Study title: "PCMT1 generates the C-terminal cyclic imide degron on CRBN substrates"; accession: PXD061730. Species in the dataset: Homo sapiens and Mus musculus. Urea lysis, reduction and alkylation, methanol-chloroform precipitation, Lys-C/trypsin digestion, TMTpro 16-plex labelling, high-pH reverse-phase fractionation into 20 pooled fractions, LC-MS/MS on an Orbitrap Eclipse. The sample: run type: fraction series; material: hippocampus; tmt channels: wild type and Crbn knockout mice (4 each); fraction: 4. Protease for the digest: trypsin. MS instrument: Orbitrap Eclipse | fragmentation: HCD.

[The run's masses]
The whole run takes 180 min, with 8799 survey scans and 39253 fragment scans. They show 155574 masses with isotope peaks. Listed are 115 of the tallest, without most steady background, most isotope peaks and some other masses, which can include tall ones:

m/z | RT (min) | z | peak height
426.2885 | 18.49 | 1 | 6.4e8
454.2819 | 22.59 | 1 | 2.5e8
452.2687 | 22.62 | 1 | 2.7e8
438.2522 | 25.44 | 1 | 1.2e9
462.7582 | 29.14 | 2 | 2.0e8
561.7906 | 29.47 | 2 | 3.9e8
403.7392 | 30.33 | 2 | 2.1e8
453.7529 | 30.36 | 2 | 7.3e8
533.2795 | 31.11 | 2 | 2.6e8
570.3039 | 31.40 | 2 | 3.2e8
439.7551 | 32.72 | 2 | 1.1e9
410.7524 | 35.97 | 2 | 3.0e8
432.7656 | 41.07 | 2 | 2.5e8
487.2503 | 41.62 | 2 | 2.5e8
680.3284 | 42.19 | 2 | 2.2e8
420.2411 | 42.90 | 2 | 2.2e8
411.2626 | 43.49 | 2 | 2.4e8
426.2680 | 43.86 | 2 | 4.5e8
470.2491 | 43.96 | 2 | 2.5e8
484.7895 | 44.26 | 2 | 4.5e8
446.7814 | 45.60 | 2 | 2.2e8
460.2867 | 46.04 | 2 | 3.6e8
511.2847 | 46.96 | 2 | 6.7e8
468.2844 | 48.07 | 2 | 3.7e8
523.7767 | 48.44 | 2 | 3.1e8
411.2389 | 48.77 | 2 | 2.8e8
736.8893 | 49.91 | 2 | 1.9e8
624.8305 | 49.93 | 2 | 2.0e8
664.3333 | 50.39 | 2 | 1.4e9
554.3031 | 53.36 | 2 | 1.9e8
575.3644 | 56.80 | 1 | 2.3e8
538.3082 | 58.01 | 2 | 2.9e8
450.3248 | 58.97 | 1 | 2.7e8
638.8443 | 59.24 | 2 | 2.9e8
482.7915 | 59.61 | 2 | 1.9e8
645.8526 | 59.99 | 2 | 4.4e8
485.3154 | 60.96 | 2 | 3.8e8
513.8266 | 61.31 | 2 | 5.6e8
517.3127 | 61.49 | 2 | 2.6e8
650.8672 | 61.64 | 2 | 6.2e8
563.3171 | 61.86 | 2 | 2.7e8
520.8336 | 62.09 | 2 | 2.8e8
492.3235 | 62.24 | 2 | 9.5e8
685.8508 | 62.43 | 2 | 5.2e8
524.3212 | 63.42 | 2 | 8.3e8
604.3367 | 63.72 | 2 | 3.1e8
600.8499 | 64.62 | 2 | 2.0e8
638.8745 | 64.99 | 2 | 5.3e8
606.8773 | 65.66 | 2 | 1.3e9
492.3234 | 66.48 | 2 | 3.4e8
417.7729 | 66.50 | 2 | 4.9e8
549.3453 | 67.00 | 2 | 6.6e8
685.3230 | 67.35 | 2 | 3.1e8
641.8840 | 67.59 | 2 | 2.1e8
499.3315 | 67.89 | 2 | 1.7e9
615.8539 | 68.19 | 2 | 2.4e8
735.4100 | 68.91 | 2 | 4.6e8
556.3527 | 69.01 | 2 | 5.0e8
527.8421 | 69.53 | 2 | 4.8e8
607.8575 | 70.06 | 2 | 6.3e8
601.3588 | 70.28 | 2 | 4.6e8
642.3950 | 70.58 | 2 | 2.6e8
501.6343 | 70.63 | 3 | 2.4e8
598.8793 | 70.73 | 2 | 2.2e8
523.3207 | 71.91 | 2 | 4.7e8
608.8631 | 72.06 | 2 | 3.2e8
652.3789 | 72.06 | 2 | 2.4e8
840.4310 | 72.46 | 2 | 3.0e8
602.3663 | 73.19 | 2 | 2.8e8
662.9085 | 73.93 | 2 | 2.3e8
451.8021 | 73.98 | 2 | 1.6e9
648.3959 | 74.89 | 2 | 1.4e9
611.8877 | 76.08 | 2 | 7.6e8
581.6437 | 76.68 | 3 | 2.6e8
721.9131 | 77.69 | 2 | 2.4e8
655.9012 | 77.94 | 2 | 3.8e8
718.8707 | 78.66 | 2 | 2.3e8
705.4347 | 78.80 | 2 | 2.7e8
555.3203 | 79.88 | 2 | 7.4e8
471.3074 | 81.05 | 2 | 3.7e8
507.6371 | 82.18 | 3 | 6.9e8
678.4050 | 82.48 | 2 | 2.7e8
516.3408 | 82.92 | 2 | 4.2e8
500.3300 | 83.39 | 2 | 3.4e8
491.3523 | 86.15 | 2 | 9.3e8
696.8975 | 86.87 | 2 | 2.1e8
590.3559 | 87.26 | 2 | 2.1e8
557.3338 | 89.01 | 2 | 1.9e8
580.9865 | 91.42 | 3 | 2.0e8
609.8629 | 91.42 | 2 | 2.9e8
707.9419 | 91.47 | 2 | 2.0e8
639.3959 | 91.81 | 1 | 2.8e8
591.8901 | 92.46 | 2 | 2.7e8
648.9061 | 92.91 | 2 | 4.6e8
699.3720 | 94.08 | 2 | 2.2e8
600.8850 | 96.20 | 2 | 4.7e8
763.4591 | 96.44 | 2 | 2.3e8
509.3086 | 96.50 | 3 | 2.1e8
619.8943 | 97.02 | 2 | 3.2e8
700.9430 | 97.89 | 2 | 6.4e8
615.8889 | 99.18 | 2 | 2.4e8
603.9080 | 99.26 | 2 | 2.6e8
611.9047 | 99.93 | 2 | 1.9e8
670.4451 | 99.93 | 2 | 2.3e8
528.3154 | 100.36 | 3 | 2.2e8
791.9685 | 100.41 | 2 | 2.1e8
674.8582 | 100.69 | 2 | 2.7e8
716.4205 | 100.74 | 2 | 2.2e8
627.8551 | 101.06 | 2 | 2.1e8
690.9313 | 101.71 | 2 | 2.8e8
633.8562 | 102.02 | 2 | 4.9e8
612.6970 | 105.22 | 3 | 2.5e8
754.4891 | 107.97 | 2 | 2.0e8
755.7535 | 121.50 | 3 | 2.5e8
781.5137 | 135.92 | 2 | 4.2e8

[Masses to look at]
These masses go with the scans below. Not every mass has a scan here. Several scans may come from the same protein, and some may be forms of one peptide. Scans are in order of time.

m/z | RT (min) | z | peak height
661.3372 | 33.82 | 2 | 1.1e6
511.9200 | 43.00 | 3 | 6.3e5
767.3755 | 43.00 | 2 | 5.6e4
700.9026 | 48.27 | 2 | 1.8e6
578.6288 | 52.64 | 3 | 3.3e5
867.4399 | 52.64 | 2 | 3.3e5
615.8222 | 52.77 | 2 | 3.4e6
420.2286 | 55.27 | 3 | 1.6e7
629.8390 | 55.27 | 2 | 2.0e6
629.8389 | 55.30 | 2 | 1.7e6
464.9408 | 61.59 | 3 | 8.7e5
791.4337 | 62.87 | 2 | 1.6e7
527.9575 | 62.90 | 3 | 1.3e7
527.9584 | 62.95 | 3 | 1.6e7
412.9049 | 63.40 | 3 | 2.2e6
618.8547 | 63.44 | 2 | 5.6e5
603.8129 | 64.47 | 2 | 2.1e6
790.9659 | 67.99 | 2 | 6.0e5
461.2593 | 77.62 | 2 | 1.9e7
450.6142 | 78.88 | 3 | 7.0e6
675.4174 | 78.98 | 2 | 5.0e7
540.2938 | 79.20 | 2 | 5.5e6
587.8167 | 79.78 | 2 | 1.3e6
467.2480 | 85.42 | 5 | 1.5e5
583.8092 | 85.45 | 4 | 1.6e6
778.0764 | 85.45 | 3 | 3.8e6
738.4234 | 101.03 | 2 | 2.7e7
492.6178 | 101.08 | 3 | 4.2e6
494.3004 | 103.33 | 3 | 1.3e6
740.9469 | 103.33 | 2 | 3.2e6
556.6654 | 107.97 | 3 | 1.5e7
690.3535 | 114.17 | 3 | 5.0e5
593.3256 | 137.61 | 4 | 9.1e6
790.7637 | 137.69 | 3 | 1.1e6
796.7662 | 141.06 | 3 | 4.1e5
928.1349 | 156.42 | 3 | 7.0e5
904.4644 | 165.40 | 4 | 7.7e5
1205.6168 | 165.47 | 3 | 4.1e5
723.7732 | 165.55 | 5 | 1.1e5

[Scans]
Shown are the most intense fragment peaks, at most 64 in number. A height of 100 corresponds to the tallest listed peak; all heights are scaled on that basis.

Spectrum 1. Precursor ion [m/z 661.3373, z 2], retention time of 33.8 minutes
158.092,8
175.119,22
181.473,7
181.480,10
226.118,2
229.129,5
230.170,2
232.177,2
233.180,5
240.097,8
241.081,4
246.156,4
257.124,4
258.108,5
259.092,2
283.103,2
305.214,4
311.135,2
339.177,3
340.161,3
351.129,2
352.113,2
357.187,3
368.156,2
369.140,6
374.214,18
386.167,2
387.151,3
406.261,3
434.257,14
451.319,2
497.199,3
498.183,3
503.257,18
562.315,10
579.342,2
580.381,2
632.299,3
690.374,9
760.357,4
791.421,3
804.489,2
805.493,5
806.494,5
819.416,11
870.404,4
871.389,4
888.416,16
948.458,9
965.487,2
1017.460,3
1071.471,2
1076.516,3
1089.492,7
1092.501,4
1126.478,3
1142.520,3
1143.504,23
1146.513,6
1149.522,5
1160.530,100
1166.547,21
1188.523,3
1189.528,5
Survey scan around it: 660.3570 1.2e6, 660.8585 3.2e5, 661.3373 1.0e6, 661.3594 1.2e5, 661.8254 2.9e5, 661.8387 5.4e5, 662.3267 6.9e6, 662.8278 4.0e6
Interpreted peaks: y1 (175.119); y2 (246.156); y3 (374.214); y4 (503.257); y5 (632.299); y6 (760.357); y7 (888.416); b1 (434.257); b2 (562.315); b3 (690.374); b4 (819.416); b5 (948.458); b6 (1076.516); y1-NH3 (158.092); y2-NH3 (229.129); y3-NH3 (357.187); y7-H2O (870.404); y7-NH3 (871.389); a1 (406.261); a4 (791.421); internal QQE-H2O (368.156); internal QEE-H2O (369.140); internal QQE (386.167); internal QEE (387.151); cleaved tag (305.214)
Shortlist:
1) [TMTpro]-EQQEEQAR | 99%

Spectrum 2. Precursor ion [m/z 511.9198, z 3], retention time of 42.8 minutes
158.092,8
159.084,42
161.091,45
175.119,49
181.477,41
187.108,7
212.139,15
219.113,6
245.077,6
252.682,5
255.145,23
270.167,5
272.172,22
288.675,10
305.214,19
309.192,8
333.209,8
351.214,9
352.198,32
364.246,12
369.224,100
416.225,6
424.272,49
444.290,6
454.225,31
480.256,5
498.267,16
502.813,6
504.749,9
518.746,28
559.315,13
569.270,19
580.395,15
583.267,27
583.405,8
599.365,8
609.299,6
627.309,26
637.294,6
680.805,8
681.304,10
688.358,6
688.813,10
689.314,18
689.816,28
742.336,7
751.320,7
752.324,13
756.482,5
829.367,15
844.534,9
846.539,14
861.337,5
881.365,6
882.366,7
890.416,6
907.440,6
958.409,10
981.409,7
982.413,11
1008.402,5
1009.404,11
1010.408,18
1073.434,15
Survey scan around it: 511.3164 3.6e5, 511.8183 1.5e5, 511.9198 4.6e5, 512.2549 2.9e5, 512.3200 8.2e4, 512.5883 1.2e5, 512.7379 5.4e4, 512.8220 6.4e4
Interpreted peaks: y1 (175.119); y2 (272.172); y3 (369.224); y4 (498.267); y5 (627.309); y6 (742.336); y7 (829.367); y8 (958.409); y9 (1073.434); b2 2+ (288.675); b5 (907.440); b5 2+ (454.225); b6 2+ (518.746); b7 2+ (583.267); y1-NH3 (158.092); y2-NH3 (255.145); y3-H2O (351.214); y3-NH3 (352.198); y4-H2O (480.256); y5-H2O (609.299); b2-NH3 (559.315); b3-NH3 (688.358); b5-NH3 (890.416); internal DE (245.077); cleaved tag (305.214)
Shortlist:
1) [TMTpro]-RDESDEEPPR | 99%

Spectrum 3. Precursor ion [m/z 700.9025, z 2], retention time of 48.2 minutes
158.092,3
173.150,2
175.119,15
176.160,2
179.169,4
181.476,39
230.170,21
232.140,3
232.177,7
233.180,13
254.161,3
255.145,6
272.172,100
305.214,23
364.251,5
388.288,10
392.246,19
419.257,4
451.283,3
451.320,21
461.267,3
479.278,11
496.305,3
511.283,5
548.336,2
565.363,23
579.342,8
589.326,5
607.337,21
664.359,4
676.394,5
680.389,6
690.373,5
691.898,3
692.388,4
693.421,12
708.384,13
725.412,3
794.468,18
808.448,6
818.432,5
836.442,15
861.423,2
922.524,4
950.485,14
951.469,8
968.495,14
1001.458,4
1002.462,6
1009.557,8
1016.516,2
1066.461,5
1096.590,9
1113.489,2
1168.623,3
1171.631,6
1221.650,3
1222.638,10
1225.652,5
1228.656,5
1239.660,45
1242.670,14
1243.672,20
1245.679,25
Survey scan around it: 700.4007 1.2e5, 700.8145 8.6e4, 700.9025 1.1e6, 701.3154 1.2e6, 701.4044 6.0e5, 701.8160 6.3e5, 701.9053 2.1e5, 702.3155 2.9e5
Interpreted peaks: y1 (451.320); y2 (565.363); y3 (693.421); y4 (794.468); y5 (922.524); y6 (1009.557); b1 (392.246); b2 (479.278); b3 (607.337); b4 (708.384); b5 (836.442); b6 (950.485); y2-NH3 (548.336); y3-NH3 (676.394); b2-H2O (461.267); b3-H2O (589.326); b4-H2O (690.373); b5-H2O (818.432); a1 (364.251); a2 (451.283); a3 (579.342); a4 (680.389); a5 (808.448); p-H2O 2+ (691.898); p-NH3 2+ (692.388); cleaved tag (305.214)
Shortlist:
1) [TMTpro]-SSQTQNK[TMTpro] | 99%

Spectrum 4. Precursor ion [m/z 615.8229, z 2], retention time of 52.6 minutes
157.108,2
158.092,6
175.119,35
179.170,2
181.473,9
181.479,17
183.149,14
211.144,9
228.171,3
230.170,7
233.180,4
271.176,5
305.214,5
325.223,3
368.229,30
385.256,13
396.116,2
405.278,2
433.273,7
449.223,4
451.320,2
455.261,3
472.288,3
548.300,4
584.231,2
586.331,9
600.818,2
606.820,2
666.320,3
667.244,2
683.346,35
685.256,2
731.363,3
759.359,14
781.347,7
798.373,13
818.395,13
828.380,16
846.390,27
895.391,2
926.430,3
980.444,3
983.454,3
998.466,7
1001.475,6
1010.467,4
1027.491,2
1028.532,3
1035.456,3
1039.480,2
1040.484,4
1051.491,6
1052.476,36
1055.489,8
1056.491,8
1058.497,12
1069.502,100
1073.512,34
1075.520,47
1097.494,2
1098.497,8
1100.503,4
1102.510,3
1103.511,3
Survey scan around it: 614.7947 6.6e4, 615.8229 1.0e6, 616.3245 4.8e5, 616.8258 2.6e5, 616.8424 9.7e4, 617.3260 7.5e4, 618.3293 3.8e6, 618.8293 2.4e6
Interpreted peaks: y1 (175.119); y3 (385.256); y4 (472.288); y6 (586.331); y7 (683.346); y8 (798.373); b1 (433.273); b2 (548.300); b5 (759.359); b6 (846.390); y1-H2O (157.108); y1-NH3 (158.092); y2-NH3 (271.176); y3-NH3 (368.229); y4-NH3 (455.261); y7-NH3 (666.320); y8-NH3 (781.347); b6-H2O (828.380); a1 (405.278); a5 (731.363); a6 (818.395); p-H2O 2+ (606.820); cleaved tag (305.214)
Shortlist:
1) [TMTpro]-QDD[Dehydrated]GGSPIR | 90%

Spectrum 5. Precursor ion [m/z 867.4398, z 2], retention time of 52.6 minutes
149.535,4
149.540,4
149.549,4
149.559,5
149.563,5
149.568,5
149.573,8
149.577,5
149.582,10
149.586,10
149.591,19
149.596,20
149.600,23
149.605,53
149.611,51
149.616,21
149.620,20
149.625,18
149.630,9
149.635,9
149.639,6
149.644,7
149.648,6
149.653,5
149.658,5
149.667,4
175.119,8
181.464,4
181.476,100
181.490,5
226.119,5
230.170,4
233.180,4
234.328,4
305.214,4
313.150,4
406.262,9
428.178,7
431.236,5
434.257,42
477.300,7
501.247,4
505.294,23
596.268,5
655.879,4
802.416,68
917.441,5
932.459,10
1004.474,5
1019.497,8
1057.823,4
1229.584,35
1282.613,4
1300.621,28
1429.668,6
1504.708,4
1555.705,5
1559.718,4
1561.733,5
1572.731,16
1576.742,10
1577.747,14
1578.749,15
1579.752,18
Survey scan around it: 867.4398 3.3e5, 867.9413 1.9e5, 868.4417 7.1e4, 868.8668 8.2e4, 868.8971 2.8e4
Interpreted peaks: y1 (175.119); y4 (431.236); y8 (802.416); y9 (917.441); y10 (1004.474); y12 (1229.584); y13 (1300.621); b1 (434.257); b2 (505.294); b6 (932.459); b7 (1019.497); y13-H2O (1282.613); a1 (406.262); a2 (477.300); internal PQS (313.150); internal PQSD (428.178); cleaved tag (305.214)
Shortlist:
1) [TMTpro]-EAPQSDSVGQQAGR | 99%

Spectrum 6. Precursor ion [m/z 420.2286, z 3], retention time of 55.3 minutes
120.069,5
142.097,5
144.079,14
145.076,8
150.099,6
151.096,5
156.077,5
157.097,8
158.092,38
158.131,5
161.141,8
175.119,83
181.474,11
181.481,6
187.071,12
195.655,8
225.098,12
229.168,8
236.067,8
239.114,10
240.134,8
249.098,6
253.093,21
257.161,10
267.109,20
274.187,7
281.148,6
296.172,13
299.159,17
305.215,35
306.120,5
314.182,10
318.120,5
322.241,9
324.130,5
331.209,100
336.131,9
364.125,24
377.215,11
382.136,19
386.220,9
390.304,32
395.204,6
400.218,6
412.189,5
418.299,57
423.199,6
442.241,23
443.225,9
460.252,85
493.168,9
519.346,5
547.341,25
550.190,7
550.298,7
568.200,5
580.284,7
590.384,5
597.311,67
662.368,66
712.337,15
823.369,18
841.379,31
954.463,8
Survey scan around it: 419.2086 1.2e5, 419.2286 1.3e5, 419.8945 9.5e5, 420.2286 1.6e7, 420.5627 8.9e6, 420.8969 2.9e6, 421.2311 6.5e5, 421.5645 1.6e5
Interpreted peaks: y1 (175.119); y2 (274.187); y3 (331.209); y4 (460.252); y5 (597.311); y5 2+ (299.159); y6 (712.337); y7 (841.379); b1 (418.299); b2 (547.341); b3 (662.368); b4 2+ (400.218); y1-NH3 (158.092); y2-NH3 (257.161); y3-NH3 (314.182); y4-H2O (442.241); y4-NH3 (443.225); y5-NH3 (580.284); y7-H2O (823.369); y7-H2O 2+ (412.189); a1 (390.304); a2 (519.346); internal GV (157.097); internal EG (187.071); internal N[Deamidated]H-CO (225.098); internal HE-CO (239.114); internal HE-H2O (249.098); internal N[Deamidated]H (253.093); internal HE (267.109); internal HEG-H2O (306.120); internal HEG (324.130); internal EN[Deamidated]H-H2O (364.125); internal EN[Deamidated]H (382.136); internal HEGV (423.199); cleaved tag (305.215)
Shortlist:
1) [TMTpro]-IEN[Deamidated]HEGVR | 99%

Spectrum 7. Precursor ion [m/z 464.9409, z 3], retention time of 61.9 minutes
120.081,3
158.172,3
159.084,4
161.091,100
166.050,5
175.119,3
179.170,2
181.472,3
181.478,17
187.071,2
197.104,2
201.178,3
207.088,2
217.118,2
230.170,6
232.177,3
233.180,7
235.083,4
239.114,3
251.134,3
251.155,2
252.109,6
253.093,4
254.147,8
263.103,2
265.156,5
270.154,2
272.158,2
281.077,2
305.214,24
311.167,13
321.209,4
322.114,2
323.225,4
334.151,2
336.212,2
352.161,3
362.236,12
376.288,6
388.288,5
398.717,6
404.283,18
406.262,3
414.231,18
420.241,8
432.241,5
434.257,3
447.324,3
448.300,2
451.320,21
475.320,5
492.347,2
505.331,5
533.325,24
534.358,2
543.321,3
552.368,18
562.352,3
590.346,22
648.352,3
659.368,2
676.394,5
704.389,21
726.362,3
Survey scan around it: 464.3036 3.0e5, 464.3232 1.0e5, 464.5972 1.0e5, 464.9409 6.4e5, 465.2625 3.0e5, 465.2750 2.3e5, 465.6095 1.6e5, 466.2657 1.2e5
Interpreted peaks: y1 (451.320); y2 (552.368); b1 (362.236); b2 (475.320); b3 (590.346); b4 (704.389); y2-H2O (534.358); y3-H2O 2+ (336.212); a2 (447.324); a3 (562.352); a4 (676.394); cleaved tag (305.214)
Shortlist:
1) [TMTpro]-GIDNHTK[TMTpro] | 98%

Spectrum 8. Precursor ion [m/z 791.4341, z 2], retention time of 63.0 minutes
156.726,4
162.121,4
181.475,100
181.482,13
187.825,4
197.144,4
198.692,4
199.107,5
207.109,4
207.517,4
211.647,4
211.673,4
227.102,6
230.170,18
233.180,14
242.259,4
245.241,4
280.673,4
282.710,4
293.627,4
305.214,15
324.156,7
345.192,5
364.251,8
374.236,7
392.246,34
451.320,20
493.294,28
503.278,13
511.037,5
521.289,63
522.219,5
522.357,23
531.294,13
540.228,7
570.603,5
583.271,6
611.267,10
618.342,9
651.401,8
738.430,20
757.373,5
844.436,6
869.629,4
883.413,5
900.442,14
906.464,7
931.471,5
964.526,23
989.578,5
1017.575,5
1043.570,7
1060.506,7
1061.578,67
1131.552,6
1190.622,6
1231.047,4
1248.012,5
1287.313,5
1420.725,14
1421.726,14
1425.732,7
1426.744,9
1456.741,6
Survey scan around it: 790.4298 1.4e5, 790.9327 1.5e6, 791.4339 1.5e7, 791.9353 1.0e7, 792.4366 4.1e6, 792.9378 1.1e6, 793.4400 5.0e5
Interpreted peaks: y1 (451.320); y2 (522.357); y3 (651.401); y4 (738.430); y6 (964.526); y7 (1061.578); y7 2+ (531.294); y8 (1190.622); b1 (392.246); b2 (521.289); b3 (618.342); b5 (844.436); b6 (931.471); b7 (1060.506); b8 (1131.552); y7-H2O (1043.570); b2-H2O (503.278); a1 (364.251); a2 (493.294); internal EP-CO (199.107); internal EP (227.102); internal EPP (324.156); internal PPESE (540.228); internal PPESEA (611.267); cleaved tag (305.214)
Shortlist:
1) [TMTpro]-SEPPESEAK[TMTpro] | 99%

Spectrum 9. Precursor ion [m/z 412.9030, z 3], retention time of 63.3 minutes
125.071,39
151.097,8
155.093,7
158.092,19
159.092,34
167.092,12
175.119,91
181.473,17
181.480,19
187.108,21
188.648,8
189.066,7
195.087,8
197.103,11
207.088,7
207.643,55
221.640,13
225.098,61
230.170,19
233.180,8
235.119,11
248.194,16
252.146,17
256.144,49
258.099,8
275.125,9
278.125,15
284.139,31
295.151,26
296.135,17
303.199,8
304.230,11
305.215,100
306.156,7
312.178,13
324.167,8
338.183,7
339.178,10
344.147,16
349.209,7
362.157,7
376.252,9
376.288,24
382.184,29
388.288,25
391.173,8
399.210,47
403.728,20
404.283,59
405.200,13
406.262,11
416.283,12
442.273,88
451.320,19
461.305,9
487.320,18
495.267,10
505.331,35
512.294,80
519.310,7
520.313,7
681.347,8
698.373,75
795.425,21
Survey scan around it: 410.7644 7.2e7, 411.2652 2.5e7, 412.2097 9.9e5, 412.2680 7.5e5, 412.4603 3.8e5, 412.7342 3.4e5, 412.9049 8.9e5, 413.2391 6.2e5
Interpreted peaks: y1 (175.119); y2 (312.178); y3 (399.210); y4 (512.294); y5 (698.373); y6 (795.425); b1 (442.273); b1 2+ (221.640); y1-NH3 (158.092); y2-NH3 (295.151); y3-NH3 (382.184); y4-NH3 (495.267); y5-NH3 (681.347); internal ISH (338.183); imm(W) (159.092); cleaved tag (305.215)
Shortlist:
1) [TMTpro]-HPWISHR | 98%

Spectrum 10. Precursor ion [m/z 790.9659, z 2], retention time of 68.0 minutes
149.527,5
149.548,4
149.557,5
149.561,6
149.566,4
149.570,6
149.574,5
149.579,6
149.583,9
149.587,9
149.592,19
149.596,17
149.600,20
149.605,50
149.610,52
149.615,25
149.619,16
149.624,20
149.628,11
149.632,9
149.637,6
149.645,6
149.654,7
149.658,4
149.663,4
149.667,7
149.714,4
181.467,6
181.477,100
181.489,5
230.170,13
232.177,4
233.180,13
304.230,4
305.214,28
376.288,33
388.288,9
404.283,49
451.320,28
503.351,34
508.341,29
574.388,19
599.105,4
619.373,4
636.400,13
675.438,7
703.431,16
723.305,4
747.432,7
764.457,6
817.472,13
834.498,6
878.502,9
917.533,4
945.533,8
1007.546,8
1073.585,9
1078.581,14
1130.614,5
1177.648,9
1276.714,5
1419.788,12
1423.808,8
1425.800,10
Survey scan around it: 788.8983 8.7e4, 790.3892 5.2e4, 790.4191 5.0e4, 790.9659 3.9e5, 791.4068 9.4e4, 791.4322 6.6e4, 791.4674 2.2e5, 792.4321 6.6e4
Interpreted peaks: y1 (451.320); y2 (508.341); y3 (636.400); y4 (764.457); y5 (878.502); y6 (1007.546); y7 (1078.581); y8 (1177.648); b1 (404.283); b2 (503.351); b3 (574.388); b4 (703.431); b5 (817.472); b6 (945.533); b7 (1073.585); b8 (1130.614); y3-NH3 (619.373); y4-NH3 (747.432); a1 (376.288); a4 (675.438); a6 (917.533); cleaved tag (305.214)
Shortlist:
1) [TMTpro]-VVAENQQGK[TMTpro] | 99%

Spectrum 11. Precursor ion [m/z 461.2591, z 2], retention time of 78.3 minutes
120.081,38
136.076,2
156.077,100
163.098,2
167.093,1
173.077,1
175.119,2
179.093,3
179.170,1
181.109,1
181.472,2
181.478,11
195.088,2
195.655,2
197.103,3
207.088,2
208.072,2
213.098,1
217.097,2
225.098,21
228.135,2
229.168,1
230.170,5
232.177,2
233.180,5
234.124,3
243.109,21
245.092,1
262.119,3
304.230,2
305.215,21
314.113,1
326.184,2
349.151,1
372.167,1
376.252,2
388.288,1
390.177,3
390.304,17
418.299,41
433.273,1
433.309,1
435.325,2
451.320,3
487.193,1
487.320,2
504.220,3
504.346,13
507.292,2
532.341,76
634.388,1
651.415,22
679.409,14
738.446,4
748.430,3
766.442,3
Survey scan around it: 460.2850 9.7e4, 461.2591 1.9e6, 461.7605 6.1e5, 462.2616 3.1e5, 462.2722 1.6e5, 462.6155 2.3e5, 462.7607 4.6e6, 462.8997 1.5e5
Interpreted peaks: none made
Shortlist: unknown

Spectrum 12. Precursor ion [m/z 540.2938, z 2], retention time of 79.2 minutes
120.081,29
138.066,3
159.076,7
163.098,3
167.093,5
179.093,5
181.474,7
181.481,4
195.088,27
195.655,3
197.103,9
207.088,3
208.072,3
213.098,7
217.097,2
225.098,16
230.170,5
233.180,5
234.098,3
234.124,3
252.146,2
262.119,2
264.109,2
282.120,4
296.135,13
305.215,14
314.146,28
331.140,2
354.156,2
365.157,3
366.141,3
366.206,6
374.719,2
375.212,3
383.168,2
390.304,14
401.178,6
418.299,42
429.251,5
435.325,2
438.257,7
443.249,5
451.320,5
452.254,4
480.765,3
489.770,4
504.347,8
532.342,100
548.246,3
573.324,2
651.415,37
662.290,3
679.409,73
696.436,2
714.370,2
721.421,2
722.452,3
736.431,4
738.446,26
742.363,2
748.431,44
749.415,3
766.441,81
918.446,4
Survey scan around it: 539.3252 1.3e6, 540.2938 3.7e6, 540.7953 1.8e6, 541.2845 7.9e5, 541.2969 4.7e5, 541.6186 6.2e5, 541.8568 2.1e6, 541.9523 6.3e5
Interpreted peaks: y3 (314.146); y4 (401.178); y5 (548.246); y6 (662.290); b1 (418.299); b2 (532.342); b3 (679.409); b4 (766.441); b5 2+ (452.254); b6 2+ (480.765); y2-H2O (159.076); y3-H2O (296.135); y4-H2O (383.168); b4-H2O (748.431); b4-NH3 (749.415); b5-H2O 2+ (443.249); a1 (390.304); a2 (504.347); a3 (651.415); a4 (738.446); internal HG-CO (167.093); internal HG (195.088); internal SH-CO (197.103); internal SH-H2O (207.088); internal SH (225.098); internal NF-CO (234.124); internal NF (262.119); internal SHG-H2O (264.109); internal SHG (282.120); imm(F) (120.081); cleaved tag (305.215)
Shortlist:
1) [TMTpro]-LNFSHGT | 99%

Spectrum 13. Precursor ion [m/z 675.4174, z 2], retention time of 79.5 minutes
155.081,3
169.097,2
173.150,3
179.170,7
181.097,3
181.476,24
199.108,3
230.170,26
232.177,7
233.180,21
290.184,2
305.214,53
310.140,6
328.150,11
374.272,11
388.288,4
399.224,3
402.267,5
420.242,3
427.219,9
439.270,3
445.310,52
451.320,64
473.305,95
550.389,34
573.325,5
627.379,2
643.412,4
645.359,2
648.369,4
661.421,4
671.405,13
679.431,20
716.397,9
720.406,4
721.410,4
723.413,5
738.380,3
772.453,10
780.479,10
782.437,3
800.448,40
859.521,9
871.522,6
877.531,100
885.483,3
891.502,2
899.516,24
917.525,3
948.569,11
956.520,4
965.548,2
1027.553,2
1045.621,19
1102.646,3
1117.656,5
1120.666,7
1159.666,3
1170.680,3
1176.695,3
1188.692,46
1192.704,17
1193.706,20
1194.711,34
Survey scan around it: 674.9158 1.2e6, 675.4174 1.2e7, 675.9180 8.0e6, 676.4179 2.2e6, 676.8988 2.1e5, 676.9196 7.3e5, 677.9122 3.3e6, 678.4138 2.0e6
Interpreted peaks: y1 (451.320); y2 (550.389); y3 (679.431); y4 (780.479); y5 (877.531); y5 2+ (439.270); y6 (948.569); b1 (402.267); b2 (473.305); b4 (671.405); b5 (800.448); b6 (899.516); y3-H2O (661.421); y5-H2O (859.521); b5-H2O (782.437); a1 (374.272); a2 (445.310); a4 (643.412); a5 (772.453); a6 (871.522); internal AP (169.097); internal PT-H2O (181.097); internal PT (199.108); internal PTE-H2O (310.140); internal PTE (328.150); internal PTEV (427.219); cleaved tag (305.214)
Shortlist:
1) [TMTpro]-PAPTEVK[TMTpro] | 99%

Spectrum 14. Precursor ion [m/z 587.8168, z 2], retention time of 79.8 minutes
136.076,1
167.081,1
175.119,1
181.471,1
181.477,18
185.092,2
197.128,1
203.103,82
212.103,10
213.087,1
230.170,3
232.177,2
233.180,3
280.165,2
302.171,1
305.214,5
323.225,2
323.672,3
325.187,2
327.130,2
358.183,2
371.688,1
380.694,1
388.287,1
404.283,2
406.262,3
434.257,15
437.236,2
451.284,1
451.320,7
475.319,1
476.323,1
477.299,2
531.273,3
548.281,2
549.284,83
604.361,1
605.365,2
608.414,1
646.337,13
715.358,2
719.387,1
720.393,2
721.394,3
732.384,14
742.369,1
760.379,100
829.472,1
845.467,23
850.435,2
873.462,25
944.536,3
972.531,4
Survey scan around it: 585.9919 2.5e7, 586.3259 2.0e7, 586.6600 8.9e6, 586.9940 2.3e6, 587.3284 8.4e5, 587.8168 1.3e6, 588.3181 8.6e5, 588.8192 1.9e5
Interpreted peaks: y2 (203.103); y3 (302.171); b1 (434.257); b2 (549.284); b3 (646.337); b4 (760.379); b5 (873.462); b6 (972.531); y2-H2O (185.092); b2-H2O (531.273); b4-H2O (742.369); a1 (406.262); a4 (732.384); a5 (845.467); a6 (944.536); internal VP (197.128); internal PN (212.103); internal DP (213.087); internal PNL (325.187); internal DPN (327.130); cleaved tag (305.214)
Shortlist:
1) [TMTpro]-EDPNLVPS | 99%

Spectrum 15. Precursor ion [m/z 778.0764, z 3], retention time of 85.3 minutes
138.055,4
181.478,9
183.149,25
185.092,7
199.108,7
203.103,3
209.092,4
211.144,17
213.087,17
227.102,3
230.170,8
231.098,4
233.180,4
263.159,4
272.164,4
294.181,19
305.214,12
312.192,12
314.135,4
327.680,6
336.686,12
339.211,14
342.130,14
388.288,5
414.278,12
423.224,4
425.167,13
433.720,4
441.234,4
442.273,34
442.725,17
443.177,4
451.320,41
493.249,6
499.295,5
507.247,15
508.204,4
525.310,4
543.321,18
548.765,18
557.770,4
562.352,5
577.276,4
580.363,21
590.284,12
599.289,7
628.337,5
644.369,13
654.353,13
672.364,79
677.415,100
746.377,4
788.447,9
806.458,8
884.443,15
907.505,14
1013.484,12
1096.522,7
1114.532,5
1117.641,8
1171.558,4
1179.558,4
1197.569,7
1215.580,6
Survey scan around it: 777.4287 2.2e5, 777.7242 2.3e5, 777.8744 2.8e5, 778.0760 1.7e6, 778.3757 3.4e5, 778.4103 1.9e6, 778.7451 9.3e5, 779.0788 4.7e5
Interpreted peaks: y1 (451.320); y2 (580.363); y3 (677.415); y3 2+ (339.211); y4 (806.458); y5 (907.505); y7 (1117.641); b1 (442.273); b2 (543.321); b2 2+ (272.164); b3 (672.364); b3 2+ (336.686); b5 (884.443); b5 2+ (442.725); b6 (1013.484); b6 2+ (507.247); b7 (1114.532); b7 2+ (557.770); b8 (1215.580); y2-H2O (562.352); y4-H2O (788.447); b2-H2O (525.310); b2-H2O 2+ (263.159); b3-H2O (654.353); b3-H2O 2+ (327.680); b5-H2O 2+ (433.720); b7-H2O (1096.522); b7-H2O 2+ (548.765); b8-H2O (1197.569); b8-H2O 2+ (599.289); a1 (414.278); a3 (644.369); internal PL-CO (183.149); internal PN[Deamidated]-CO (185.092); internal TP (199.108); internal TT (203.103); internal EP-H2O (209.092); internal PL (211.144); internal PN[Deamidated] (213.087); internal EP (227.102); internal TE (231.098); internal TPL-H2O (294.181); internal TPL (312.192); internal EPN[Deamidated] (342.130); internal PLTE (441.234); internal TEPN[Deamidated] (443.177); cleaved tag (305.214)
Shortlist:
1) [TMTpro]-HTEPN[Deamidated]ETTPLTEPEK[TMTpro] | 98%

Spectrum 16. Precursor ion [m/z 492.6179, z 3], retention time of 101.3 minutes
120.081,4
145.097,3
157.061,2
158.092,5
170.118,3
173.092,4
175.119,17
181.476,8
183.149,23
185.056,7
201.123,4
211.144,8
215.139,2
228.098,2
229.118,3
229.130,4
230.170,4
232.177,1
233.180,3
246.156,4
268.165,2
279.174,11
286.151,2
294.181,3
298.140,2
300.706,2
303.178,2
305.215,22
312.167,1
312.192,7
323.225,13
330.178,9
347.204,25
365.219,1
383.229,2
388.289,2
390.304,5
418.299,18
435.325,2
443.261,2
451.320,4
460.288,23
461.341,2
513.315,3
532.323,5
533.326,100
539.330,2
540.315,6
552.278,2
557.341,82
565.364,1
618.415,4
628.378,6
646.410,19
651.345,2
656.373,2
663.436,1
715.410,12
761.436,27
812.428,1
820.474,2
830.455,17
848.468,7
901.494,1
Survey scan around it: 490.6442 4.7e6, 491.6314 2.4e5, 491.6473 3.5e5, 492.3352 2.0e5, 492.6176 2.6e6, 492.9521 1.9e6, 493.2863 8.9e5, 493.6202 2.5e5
Interpreted peaks: y1 (175.119); y2 (246.156); y3 (347.204); y4 (460.288); y5 (557.341); y5 2+ (279.174); y6 (628.378); y7 (715.410); b1 (418.299); b2 (533.326); b3 (646.410); b4 (761.436); b5 (848.468); y1-NH3 (158.092); y2-NH3 (229.130); y3-NH3 (330.178); y4-NH3 (443.261); y5-H2O (539.330); y5-NH3 (540.315); y8-H2O (812.428); b5-H2O (830.455); b6-H2O (901.494); a1 (390.304); a3 (618.415); a5 (820.474); internal TA-CO (145.097); internal TA (173.092); internal PI-CO (183.149); internal DI-CO (201.123); internal PI (211.144); internal IT (215.139); internal DI (229.118); internal PIT-H2O (294.181); internal PIT (312.192); internal APIT (383.229); cleaved tag (305.215)
Shortlist:
1) [TMTpro]-LDIDSAPITAR | 99%

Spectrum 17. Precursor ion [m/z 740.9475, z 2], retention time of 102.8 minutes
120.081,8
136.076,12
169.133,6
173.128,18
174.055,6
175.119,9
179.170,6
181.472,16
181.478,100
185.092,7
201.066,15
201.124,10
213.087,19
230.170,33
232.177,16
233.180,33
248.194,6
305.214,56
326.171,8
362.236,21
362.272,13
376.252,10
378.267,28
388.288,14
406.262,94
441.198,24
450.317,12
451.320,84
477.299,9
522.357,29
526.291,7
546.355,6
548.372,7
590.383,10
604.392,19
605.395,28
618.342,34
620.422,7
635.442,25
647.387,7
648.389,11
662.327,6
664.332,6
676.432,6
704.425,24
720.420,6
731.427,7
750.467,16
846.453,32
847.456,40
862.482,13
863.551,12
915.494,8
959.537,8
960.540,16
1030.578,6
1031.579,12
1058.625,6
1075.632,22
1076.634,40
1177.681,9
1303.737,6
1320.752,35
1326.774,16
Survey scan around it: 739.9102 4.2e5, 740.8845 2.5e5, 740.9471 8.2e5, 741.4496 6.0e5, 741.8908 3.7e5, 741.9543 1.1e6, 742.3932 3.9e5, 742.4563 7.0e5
Interpreted peaks: y1 (451.320); y2 (522.357); y3 (635.442); y4 (750.467); y5 (863.551); y7 (1075.632); b1 (406.262); b3 (618.342); b4 (731.427); b5 (846.453); b6 (959.537); b7 (1030.578); a1 (378.267); internal PDI (326.171); internal PDID (441.198); cleaved tag (305.214)
Shortlist:
1) [TMTpro]-TPDIDLAK[TMTpro] | 99%

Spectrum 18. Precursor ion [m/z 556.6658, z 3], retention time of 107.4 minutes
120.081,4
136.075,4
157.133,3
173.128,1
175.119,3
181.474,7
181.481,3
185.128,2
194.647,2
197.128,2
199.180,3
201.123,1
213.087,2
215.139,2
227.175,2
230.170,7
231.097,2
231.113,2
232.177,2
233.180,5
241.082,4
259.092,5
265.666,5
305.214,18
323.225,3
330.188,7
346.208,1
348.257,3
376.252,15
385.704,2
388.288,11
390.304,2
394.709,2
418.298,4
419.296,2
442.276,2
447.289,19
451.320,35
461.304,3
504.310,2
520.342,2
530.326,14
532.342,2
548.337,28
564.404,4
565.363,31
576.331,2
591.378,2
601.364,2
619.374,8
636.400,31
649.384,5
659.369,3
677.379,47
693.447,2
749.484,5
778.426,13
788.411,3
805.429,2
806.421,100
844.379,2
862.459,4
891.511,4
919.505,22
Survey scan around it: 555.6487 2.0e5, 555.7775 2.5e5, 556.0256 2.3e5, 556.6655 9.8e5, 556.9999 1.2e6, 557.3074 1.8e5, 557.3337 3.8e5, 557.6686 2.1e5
Interpreted peaks: y1 (451.320); y2 (565.363); y3 (636.400); y4 (749.484); b1 (376.252); b2 (447.289); b3 (548.337); b4 (677.379); b5 (806.421); b6 (919.505); y3-NH3 (619.374); b3-H2O (530.326); b4-H2O (659.369); b5-H2O (788.411); a1 (348.257); a2 (419.296); a3 (520.342); a4 (649.384); a5 (778.426); a6 (891.511); internal LA-CO (157.133); internal LA (185.128); internal LL-CO (199.180); internal TE-H2O (213.087); internal LL (227.175); internal TE (231.097); internal EE-H2O (241.082); internal EE (259.092); cleaved tag (305.214)
Shortlist:
1) [TMTpro]-AATEELLANK[TMTpro] | 99%

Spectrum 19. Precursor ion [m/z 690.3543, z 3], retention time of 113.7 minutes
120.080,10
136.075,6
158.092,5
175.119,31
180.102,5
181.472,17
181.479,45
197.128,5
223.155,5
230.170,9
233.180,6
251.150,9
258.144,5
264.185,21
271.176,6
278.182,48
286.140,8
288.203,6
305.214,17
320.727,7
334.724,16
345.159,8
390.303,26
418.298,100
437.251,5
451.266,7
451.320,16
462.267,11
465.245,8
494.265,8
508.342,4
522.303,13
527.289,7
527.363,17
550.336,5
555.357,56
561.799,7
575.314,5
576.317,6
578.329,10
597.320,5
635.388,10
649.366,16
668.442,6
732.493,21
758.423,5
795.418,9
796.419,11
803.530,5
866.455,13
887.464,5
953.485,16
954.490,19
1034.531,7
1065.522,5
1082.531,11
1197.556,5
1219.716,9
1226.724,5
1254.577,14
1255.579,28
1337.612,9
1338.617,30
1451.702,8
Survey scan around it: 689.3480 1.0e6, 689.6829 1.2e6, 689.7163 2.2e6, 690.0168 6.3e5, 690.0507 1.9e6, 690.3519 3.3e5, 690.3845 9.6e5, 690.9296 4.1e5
Interpreted peaks: y1 (175.119); y2 (288.203); y3 (451.266); y4 (522.303); y5 (635.388); y6 (795.418); y7 (866.455); y8 (953.485); y9 (1082.531); y10 (1197.556); y11 (1254.577); b1 (418.298); b2 (555.357); b2 2+ (278.182); b3 (668.442); b3 2+ (334.724); b6 2+ (494.265); y1-NH3 (158.092); y2-NH3 (271.176); y12-CH4SO (1337.612); a1 (390.303); a2 (527.363); internal HL-CO (223.155); internal HL (251.150); internal AC[Carbamidomethyl]I (345.159); imm(Y) (136.075); cleaved tag (305.214); y8 iso1 (954.490)
Shortlist:
1) [TMTpro]-IHLM[Oxidation]GDESAC[Carbamidomethyl]IAYIR | 99%

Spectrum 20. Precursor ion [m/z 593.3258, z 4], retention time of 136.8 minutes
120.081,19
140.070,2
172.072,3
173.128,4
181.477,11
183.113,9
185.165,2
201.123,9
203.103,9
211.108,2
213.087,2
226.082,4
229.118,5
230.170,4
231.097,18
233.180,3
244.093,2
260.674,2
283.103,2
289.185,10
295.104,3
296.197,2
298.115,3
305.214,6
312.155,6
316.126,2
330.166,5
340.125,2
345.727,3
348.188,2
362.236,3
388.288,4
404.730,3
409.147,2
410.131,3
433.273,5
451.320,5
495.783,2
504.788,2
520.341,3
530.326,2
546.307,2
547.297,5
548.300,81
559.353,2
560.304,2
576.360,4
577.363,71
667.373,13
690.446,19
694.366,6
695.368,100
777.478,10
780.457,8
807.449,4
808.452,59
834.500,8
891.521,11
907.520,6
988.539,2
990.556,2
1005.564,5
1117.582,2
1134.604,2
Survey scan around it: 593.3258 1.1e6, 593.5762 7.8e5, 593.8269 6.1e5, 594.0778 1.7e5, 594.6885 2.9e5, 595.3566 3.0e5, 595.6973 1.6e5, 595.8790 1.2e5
Interpreted peaks: y1 (451.320); y2 (520.341); y2 2+ (260.674); y3 (577.363); y3 2+ (289.185); y4 (690.446); y4 2+ (345.727); y5 (777.478); y6 (834.500); y7 (891.521); y8 (1005.564); y9 (1134.604); b1 (362.236); b2 (433.273); b3 (548.300); b4 (695.368); b5 (808.452); b6 (907.520); y3-H2O (559.353); y8-NH3 (988.539); y9-NH3 (1117.582); b7-H2O (990.556); a4 (667.373); a5 (780.457); internal NG (172.072); internal VT-CO (173.128); internal VT-H2O (183.113); internal VT (201.123); internal TE-CO (203.103); internal EV-H2O (211.108); internal TE-H2O (213.087); internal EN-H2O (226.082); internal EV (229.118); internal TE (231.097); internal EN (244.093); internal VTE-H2O (312.155); internal NGGS (316.126); internal VTE (330.166); imm(F) (120.081); cleaved tag (305.214)
Shortlist:
1) [TMTpro]-GADFLVTEVENGGSLGS[Dehydrated]K[TMTpro] | 90%

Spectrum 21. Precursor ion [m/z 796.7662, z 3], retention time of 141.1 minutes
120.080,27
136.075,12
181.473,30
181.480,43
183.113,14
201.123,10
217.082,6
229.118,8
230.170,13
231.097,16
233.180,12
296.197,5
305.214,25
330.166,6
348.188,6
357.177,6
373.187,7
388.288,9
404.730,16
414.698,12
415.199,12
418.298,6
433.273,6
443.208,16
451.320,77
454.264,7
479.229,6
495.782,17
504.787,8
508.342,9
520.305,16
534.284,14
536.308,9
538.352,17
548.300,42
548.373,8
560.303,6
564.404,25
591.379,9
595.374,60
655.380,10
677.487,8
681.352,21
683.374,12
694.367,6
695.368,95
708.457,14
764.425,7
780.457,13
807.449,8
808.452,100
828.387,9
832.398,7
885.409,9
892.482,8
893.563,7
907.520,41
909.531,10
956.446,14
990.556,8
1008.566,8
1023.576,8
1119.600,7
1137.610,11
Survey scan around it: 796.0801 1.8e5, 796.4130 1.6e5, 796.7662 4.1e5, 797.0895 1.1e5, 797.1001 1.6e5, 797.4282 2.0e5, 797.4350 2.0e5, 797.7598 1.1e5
Relative to scan 20, this peptide measures about 18.00 Da heavier. Recurring here: that scan's b2, b3, b4, b5, b6 and y1. Shifted by that mass: that scan's y2 to 538.352, y3 to 595.374, y4 to 708.457, y7 to 909.531, y8 to 1023.576.
Interpreted peaks: y1 (451.320); y2 (538.352); y3 (595.374); y4 (708.457); y7 (909.531); y8 (1023.576); b2 (433.273); b3 (548.300); b4 (695.368); b5 (808.452); b6 (907.520); b7 (1008.566); b8 (1137.610); b7-H2O (990.556); b8-H2O (1119.600); a3 (520.305); a5 (780.457); internal VT-H2O (183.113); internal VT (201.123); internal EV (229.118); internal TE (231.097); internal VTE (330.166); imm(F) (120.080); cleaved tag (305.214)
Shortlist:
1) [TMTpro]-GADFLVTEVENGGSLGSK[TMTpro] | 99%

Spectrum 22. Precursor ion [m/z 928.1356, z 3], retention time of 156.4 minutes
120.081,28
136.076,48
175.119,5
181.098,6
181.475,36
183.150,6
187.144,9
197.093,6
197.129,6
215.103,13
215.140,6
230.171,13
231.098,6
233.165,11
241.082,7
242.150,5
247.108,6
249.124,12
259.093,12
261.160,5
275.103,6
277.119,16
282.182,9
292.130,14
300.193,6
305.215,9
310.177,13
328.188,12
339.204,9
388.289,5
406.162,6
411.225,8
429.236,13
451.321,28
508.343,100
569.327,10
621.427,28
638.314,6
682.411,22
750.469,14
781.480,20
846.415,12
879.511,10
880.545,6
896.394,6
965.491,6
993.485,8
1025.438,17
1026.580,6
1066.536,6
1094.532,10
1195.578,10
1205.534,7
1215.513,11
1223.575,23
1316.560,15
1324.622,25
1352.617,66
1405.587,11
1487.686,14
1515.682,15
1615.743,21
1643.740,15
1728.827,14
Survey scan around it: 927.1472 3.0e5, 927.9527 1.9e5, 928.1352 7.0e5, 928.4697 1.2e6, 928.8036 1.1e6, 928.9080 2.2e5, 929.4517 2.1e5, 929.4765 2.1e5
Interpreted peaks: y1 (451.321); y2 (508.343); y3 (621.427); y4 (750.469); y5 (879.511); y6 (1026.580); b2 (215.103); b3 (328.188); b4 (429.236); b7 (846.415); b8 (993.485); b9 (1094.532); b10 (1223.575); b11 (1352.617); b12 (1515.682); b13 (1643.740); b2-H2O (197.093); b3-H2O (310.177); b4-H2O (411.225); a3 (300.193); a8 (965.491); a9 (1066.536); a10 (1195.578); a11 (1324.622); a12 (1487.686); a13 (1615.743); internal TI-CO (187.144); internal TI-H2O (197.129); internal TI (215.140); internal TE (231.098); internal LF-CO (233.165); internal EE-H2O (241.082); internal QL (242.150); internal FT (249.124); internal EE (259.093); internal LF (261.160); internal FE (277.119); internal YQ (292.130); internal FEE (406.162); imm(F) (120.081); imm(Y) (136.076); cleaved tag (305.215)
Shortlist:
1) [Acetyl]-ATITC[Carbamidomethyl]TRFTEEYQLFEELGK[TMTpro] | 99%

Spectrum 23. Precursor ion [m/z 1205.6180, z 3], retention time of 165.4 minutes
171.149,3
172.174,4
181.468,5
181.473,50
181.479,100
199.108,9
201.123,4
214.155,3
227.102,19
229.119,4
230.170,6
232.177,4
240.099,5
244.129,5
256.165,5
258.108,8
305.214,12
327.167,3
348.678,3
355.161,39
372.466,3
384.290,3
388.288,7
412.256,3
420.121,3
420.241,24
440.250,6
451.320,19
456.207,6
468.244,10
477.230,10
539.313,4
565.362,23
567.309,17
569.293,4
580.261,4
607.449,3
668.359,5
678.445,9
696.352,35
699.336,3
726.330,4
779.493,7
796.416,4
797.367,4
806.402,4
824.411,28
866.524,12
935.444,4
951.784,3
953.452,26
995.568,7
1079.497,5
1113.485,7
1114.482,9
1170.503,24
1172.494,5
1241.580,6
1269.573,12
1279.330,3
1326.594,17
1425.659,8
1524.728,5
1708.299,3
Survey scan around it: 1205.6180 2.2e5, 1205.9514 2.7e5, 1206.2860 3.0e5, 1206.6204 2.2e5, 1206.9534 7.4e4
Interpreted peaks: y1 (451.320); y2 (565.362); y3 (678.445); y4 (779.493); y5 (866.524); y6 (995.568); b1 (420.241); b2 (567.309); b3 (696.352); b4 (824.411); b5 (953.452); b6 (1113.485); b7 (1170.503); b8 (1269.573); b9 (1326.594); b10 (1425.659); b11 (1524.728); b4-H2O (806.402); b5-H2O (935.444); a2 (539.313); a3 (668.359); a4 (796.416); a8 (1241.580); internal TP (199.108); internal VT (201.123); internal PE (227.102); internal VE (229.119); internal EQ-H2O (240.099); internal VGV (256.165); internal EQ (258.108); internal PEQ (355.161); internal TPEQ (456.207); internal PEQI (468.244); internal PEQIEE (726.330); cleaved tag (305.214); b6 iso1 (1114.482)
Shortlist:
1) [TMTpro]-DFEQEC[Carbamidomethyl]GVGVVVTPEQIEEAVESTINK[TMTpro] | 99%

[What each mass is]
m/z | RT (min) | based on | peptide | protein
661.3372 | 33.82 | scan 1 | [TMTpro]-EQQEEQAR | Lamb1
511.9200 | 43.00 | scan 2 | [TMTpro]-RDESDEEPPR | RIKEN cDNA 2900026A02 gene (A0A1B0GR85)
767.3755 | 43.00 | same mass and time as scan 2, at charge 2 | [TMTpro]-RDESDEEPPR | RIKEN cDNA 2900026A02 gene (A0A1B0GR85)
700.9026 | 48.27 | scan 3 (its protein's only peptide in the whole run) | [TMTpro]-SSQTQNK[TMTpro] | Set (or a close relative) (rests on one peptide)
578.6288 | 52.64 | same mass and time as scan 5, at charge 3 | [TMTpro]-EAPQSDSVGQQAGR | RIKEN cDNA 2900026A02 gene (A0A1B0GR85)
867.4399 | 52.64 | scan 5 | [TMTpro]-EAPQSDSVGQQAGR | RIKEN cDNA 2900026A02 gene (A0A1B0GR85)
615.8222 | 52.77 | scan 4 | [TMTpro]-QDD[Dehydrated]GGSPIR | Ncam1
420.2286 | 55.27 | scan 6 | [TMTpro]-IEN[Deamidated]HEGVR | Pkm
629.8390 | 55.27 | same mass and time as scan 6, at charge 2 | [TMTpro]-IEN[Deamidated]HEGVR | Pkm
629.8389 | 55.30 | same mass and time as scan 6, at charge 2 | [TMTpro]-IEN[Deamidated]HEGVR | Pkm
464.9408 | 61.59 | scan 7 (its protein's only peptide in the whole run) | [TMTpro]-GIDNHTK[TMTpro] | Stk25 (rests on one peptide)
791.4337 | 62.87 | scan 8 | [TMTpro]-SEPPESEAK[TMTpro] | Ncam1
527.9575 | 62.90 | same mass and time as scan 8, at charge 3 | [TMTpro]-SEPPESEAK[TMTpro] | Ncam1
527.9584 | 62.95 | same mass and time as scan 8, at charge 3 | [TMTpro]-SEPPESEAK[TMTpro] | Ncam1
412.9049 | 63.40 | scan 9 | [TMTpro]-HPWISHR | Camk2a
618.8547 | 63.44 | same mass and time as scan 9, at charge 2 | [TMTpro]-HPWISHR | Camk2a
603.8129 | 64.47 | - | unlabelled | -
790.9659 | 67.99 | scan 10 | [TMTpro]-VVAENQQGK[TMTpro] | Ncam1
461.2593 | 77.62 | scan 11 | unlabelled | -
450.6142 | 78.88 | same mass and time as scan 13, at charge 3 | [TMTpro]-PAPTEVK[TMTpro] | Ncam1
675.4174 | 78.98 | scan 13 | [TMTpro]-PAPTEVK[TMTpro] | Ncam1
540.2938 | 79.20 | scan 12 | [TMTpro]-LNFSHGT | Pkm
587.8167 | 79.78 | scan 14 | [TMTpro]-EDPNLVPS | Cox5b
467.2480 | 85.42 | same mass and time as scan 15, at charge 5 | [TMTpro]-HTEPN[Deamidated]ETTPLTEPEK[TMTpro] | a variant or close relative of Ncam1
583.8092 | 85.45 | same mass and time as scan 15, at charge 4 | [TMTpro]-HTEPN[Deamidated]ETTPLTEPEK[TMTpro] | a variant or close relative of Ncam1
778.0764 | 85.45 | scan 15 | [TMTpro]-HTEPN[Deamidated]ETTPLTEPEK[TMTpro] | a variant or close relative of Ncam1
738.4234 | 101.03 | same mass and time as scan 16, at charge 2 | [TMTpro]-LDIDSAPITAR | Pkm
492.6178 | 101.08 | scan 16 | [TMTpro]-LDIDSAPITAR | Pkm
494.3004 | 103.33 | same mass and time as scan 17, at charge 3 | [TMTpro]-TPDIDLAK[TMTpro] | Ncam1
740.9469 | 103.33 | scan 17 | [TMTpro]-TPDIDLAK[TMTpro] | Ncam1
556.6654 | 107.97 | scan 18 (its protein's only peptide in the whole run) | [TMTpro]-AATEELLANK[TMTpro] | Tmf1 (rests on one peptide)
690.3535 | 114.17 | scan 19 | [TMTpro]-IHLM[Oxidation]GDESAC[Carbamidomethyl]IAYIR | Camk2a
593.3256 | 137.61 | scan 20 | [TMTpro]-GADFLVTEVENGGSLGS[Dehydrated]K[TMTpro] | Pkm
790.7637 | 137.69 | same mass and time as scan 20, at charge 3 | [TMTpro]-GADFLVTEVENGGSLGS[Dehydrated]K[TMTpro] | Pkm
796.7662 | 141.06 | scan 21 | [TMTpro]-GADFLVTEVENGGSLGSK[TMTpro] | Pkm
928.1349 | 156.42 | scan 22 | [Acetyl]-ATITC[Carbamidomethyl]TRFTEEYQLFEELGK[TMTpro] | Camk2a
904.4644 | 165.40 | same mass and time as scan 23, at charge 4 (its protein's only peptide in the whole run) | [TMTpro]-DFEQEC[Carbamidomethyl]GVGVVVTPEQIEEAVESTINK[TMTpro] | Qars1 (rests on one peptide)
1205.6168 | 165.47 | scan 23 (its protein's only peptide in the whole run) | [TMTpro]-DFEQEC[Carbamidomethyl]GVGVVVTPEQIEEAVESTINK[TMTpro] | Qars1 (rests on one peptide)
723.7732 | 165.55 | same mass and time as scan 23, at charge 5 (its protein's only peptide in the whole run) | [TMTpro]-DFEQEC[Carbamidomethyl]GVGVVVTPEQIEEAVESTINK[TMTpro] | Qars1 (rests on one peptide)

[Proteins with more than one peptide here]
- Scans 2 and 5: 2 peptides of RIKEN cDNA 2900026A02 gene (2900026A02Rik, A0A1B0GR85). These scans cover residues 1222-1235 and 1661-1670 of its 1767 residues.
- Scans 4, 8, 10, 13, 15 and 17: 6 peptides of Neural cell adhesion molecule 1 (Ncam1, P13595) or of its close relatives.
- Scans 6, 12, 16, 20 and 21: 4 peptides of Pyruvate kinase PKM (Pkm, P52480). These scans cover residues 33-43, 74-80, 189-206 and 271-278 of its 531 residues.
- Scans 9, 19 and 22: 3 peptides of Calcium/calmodulin-dependent protein kinase type II subunit alpha (Camk2a, P11798). These scans cover residues 2-21, 268-274 and 419-433 of its 478 residues.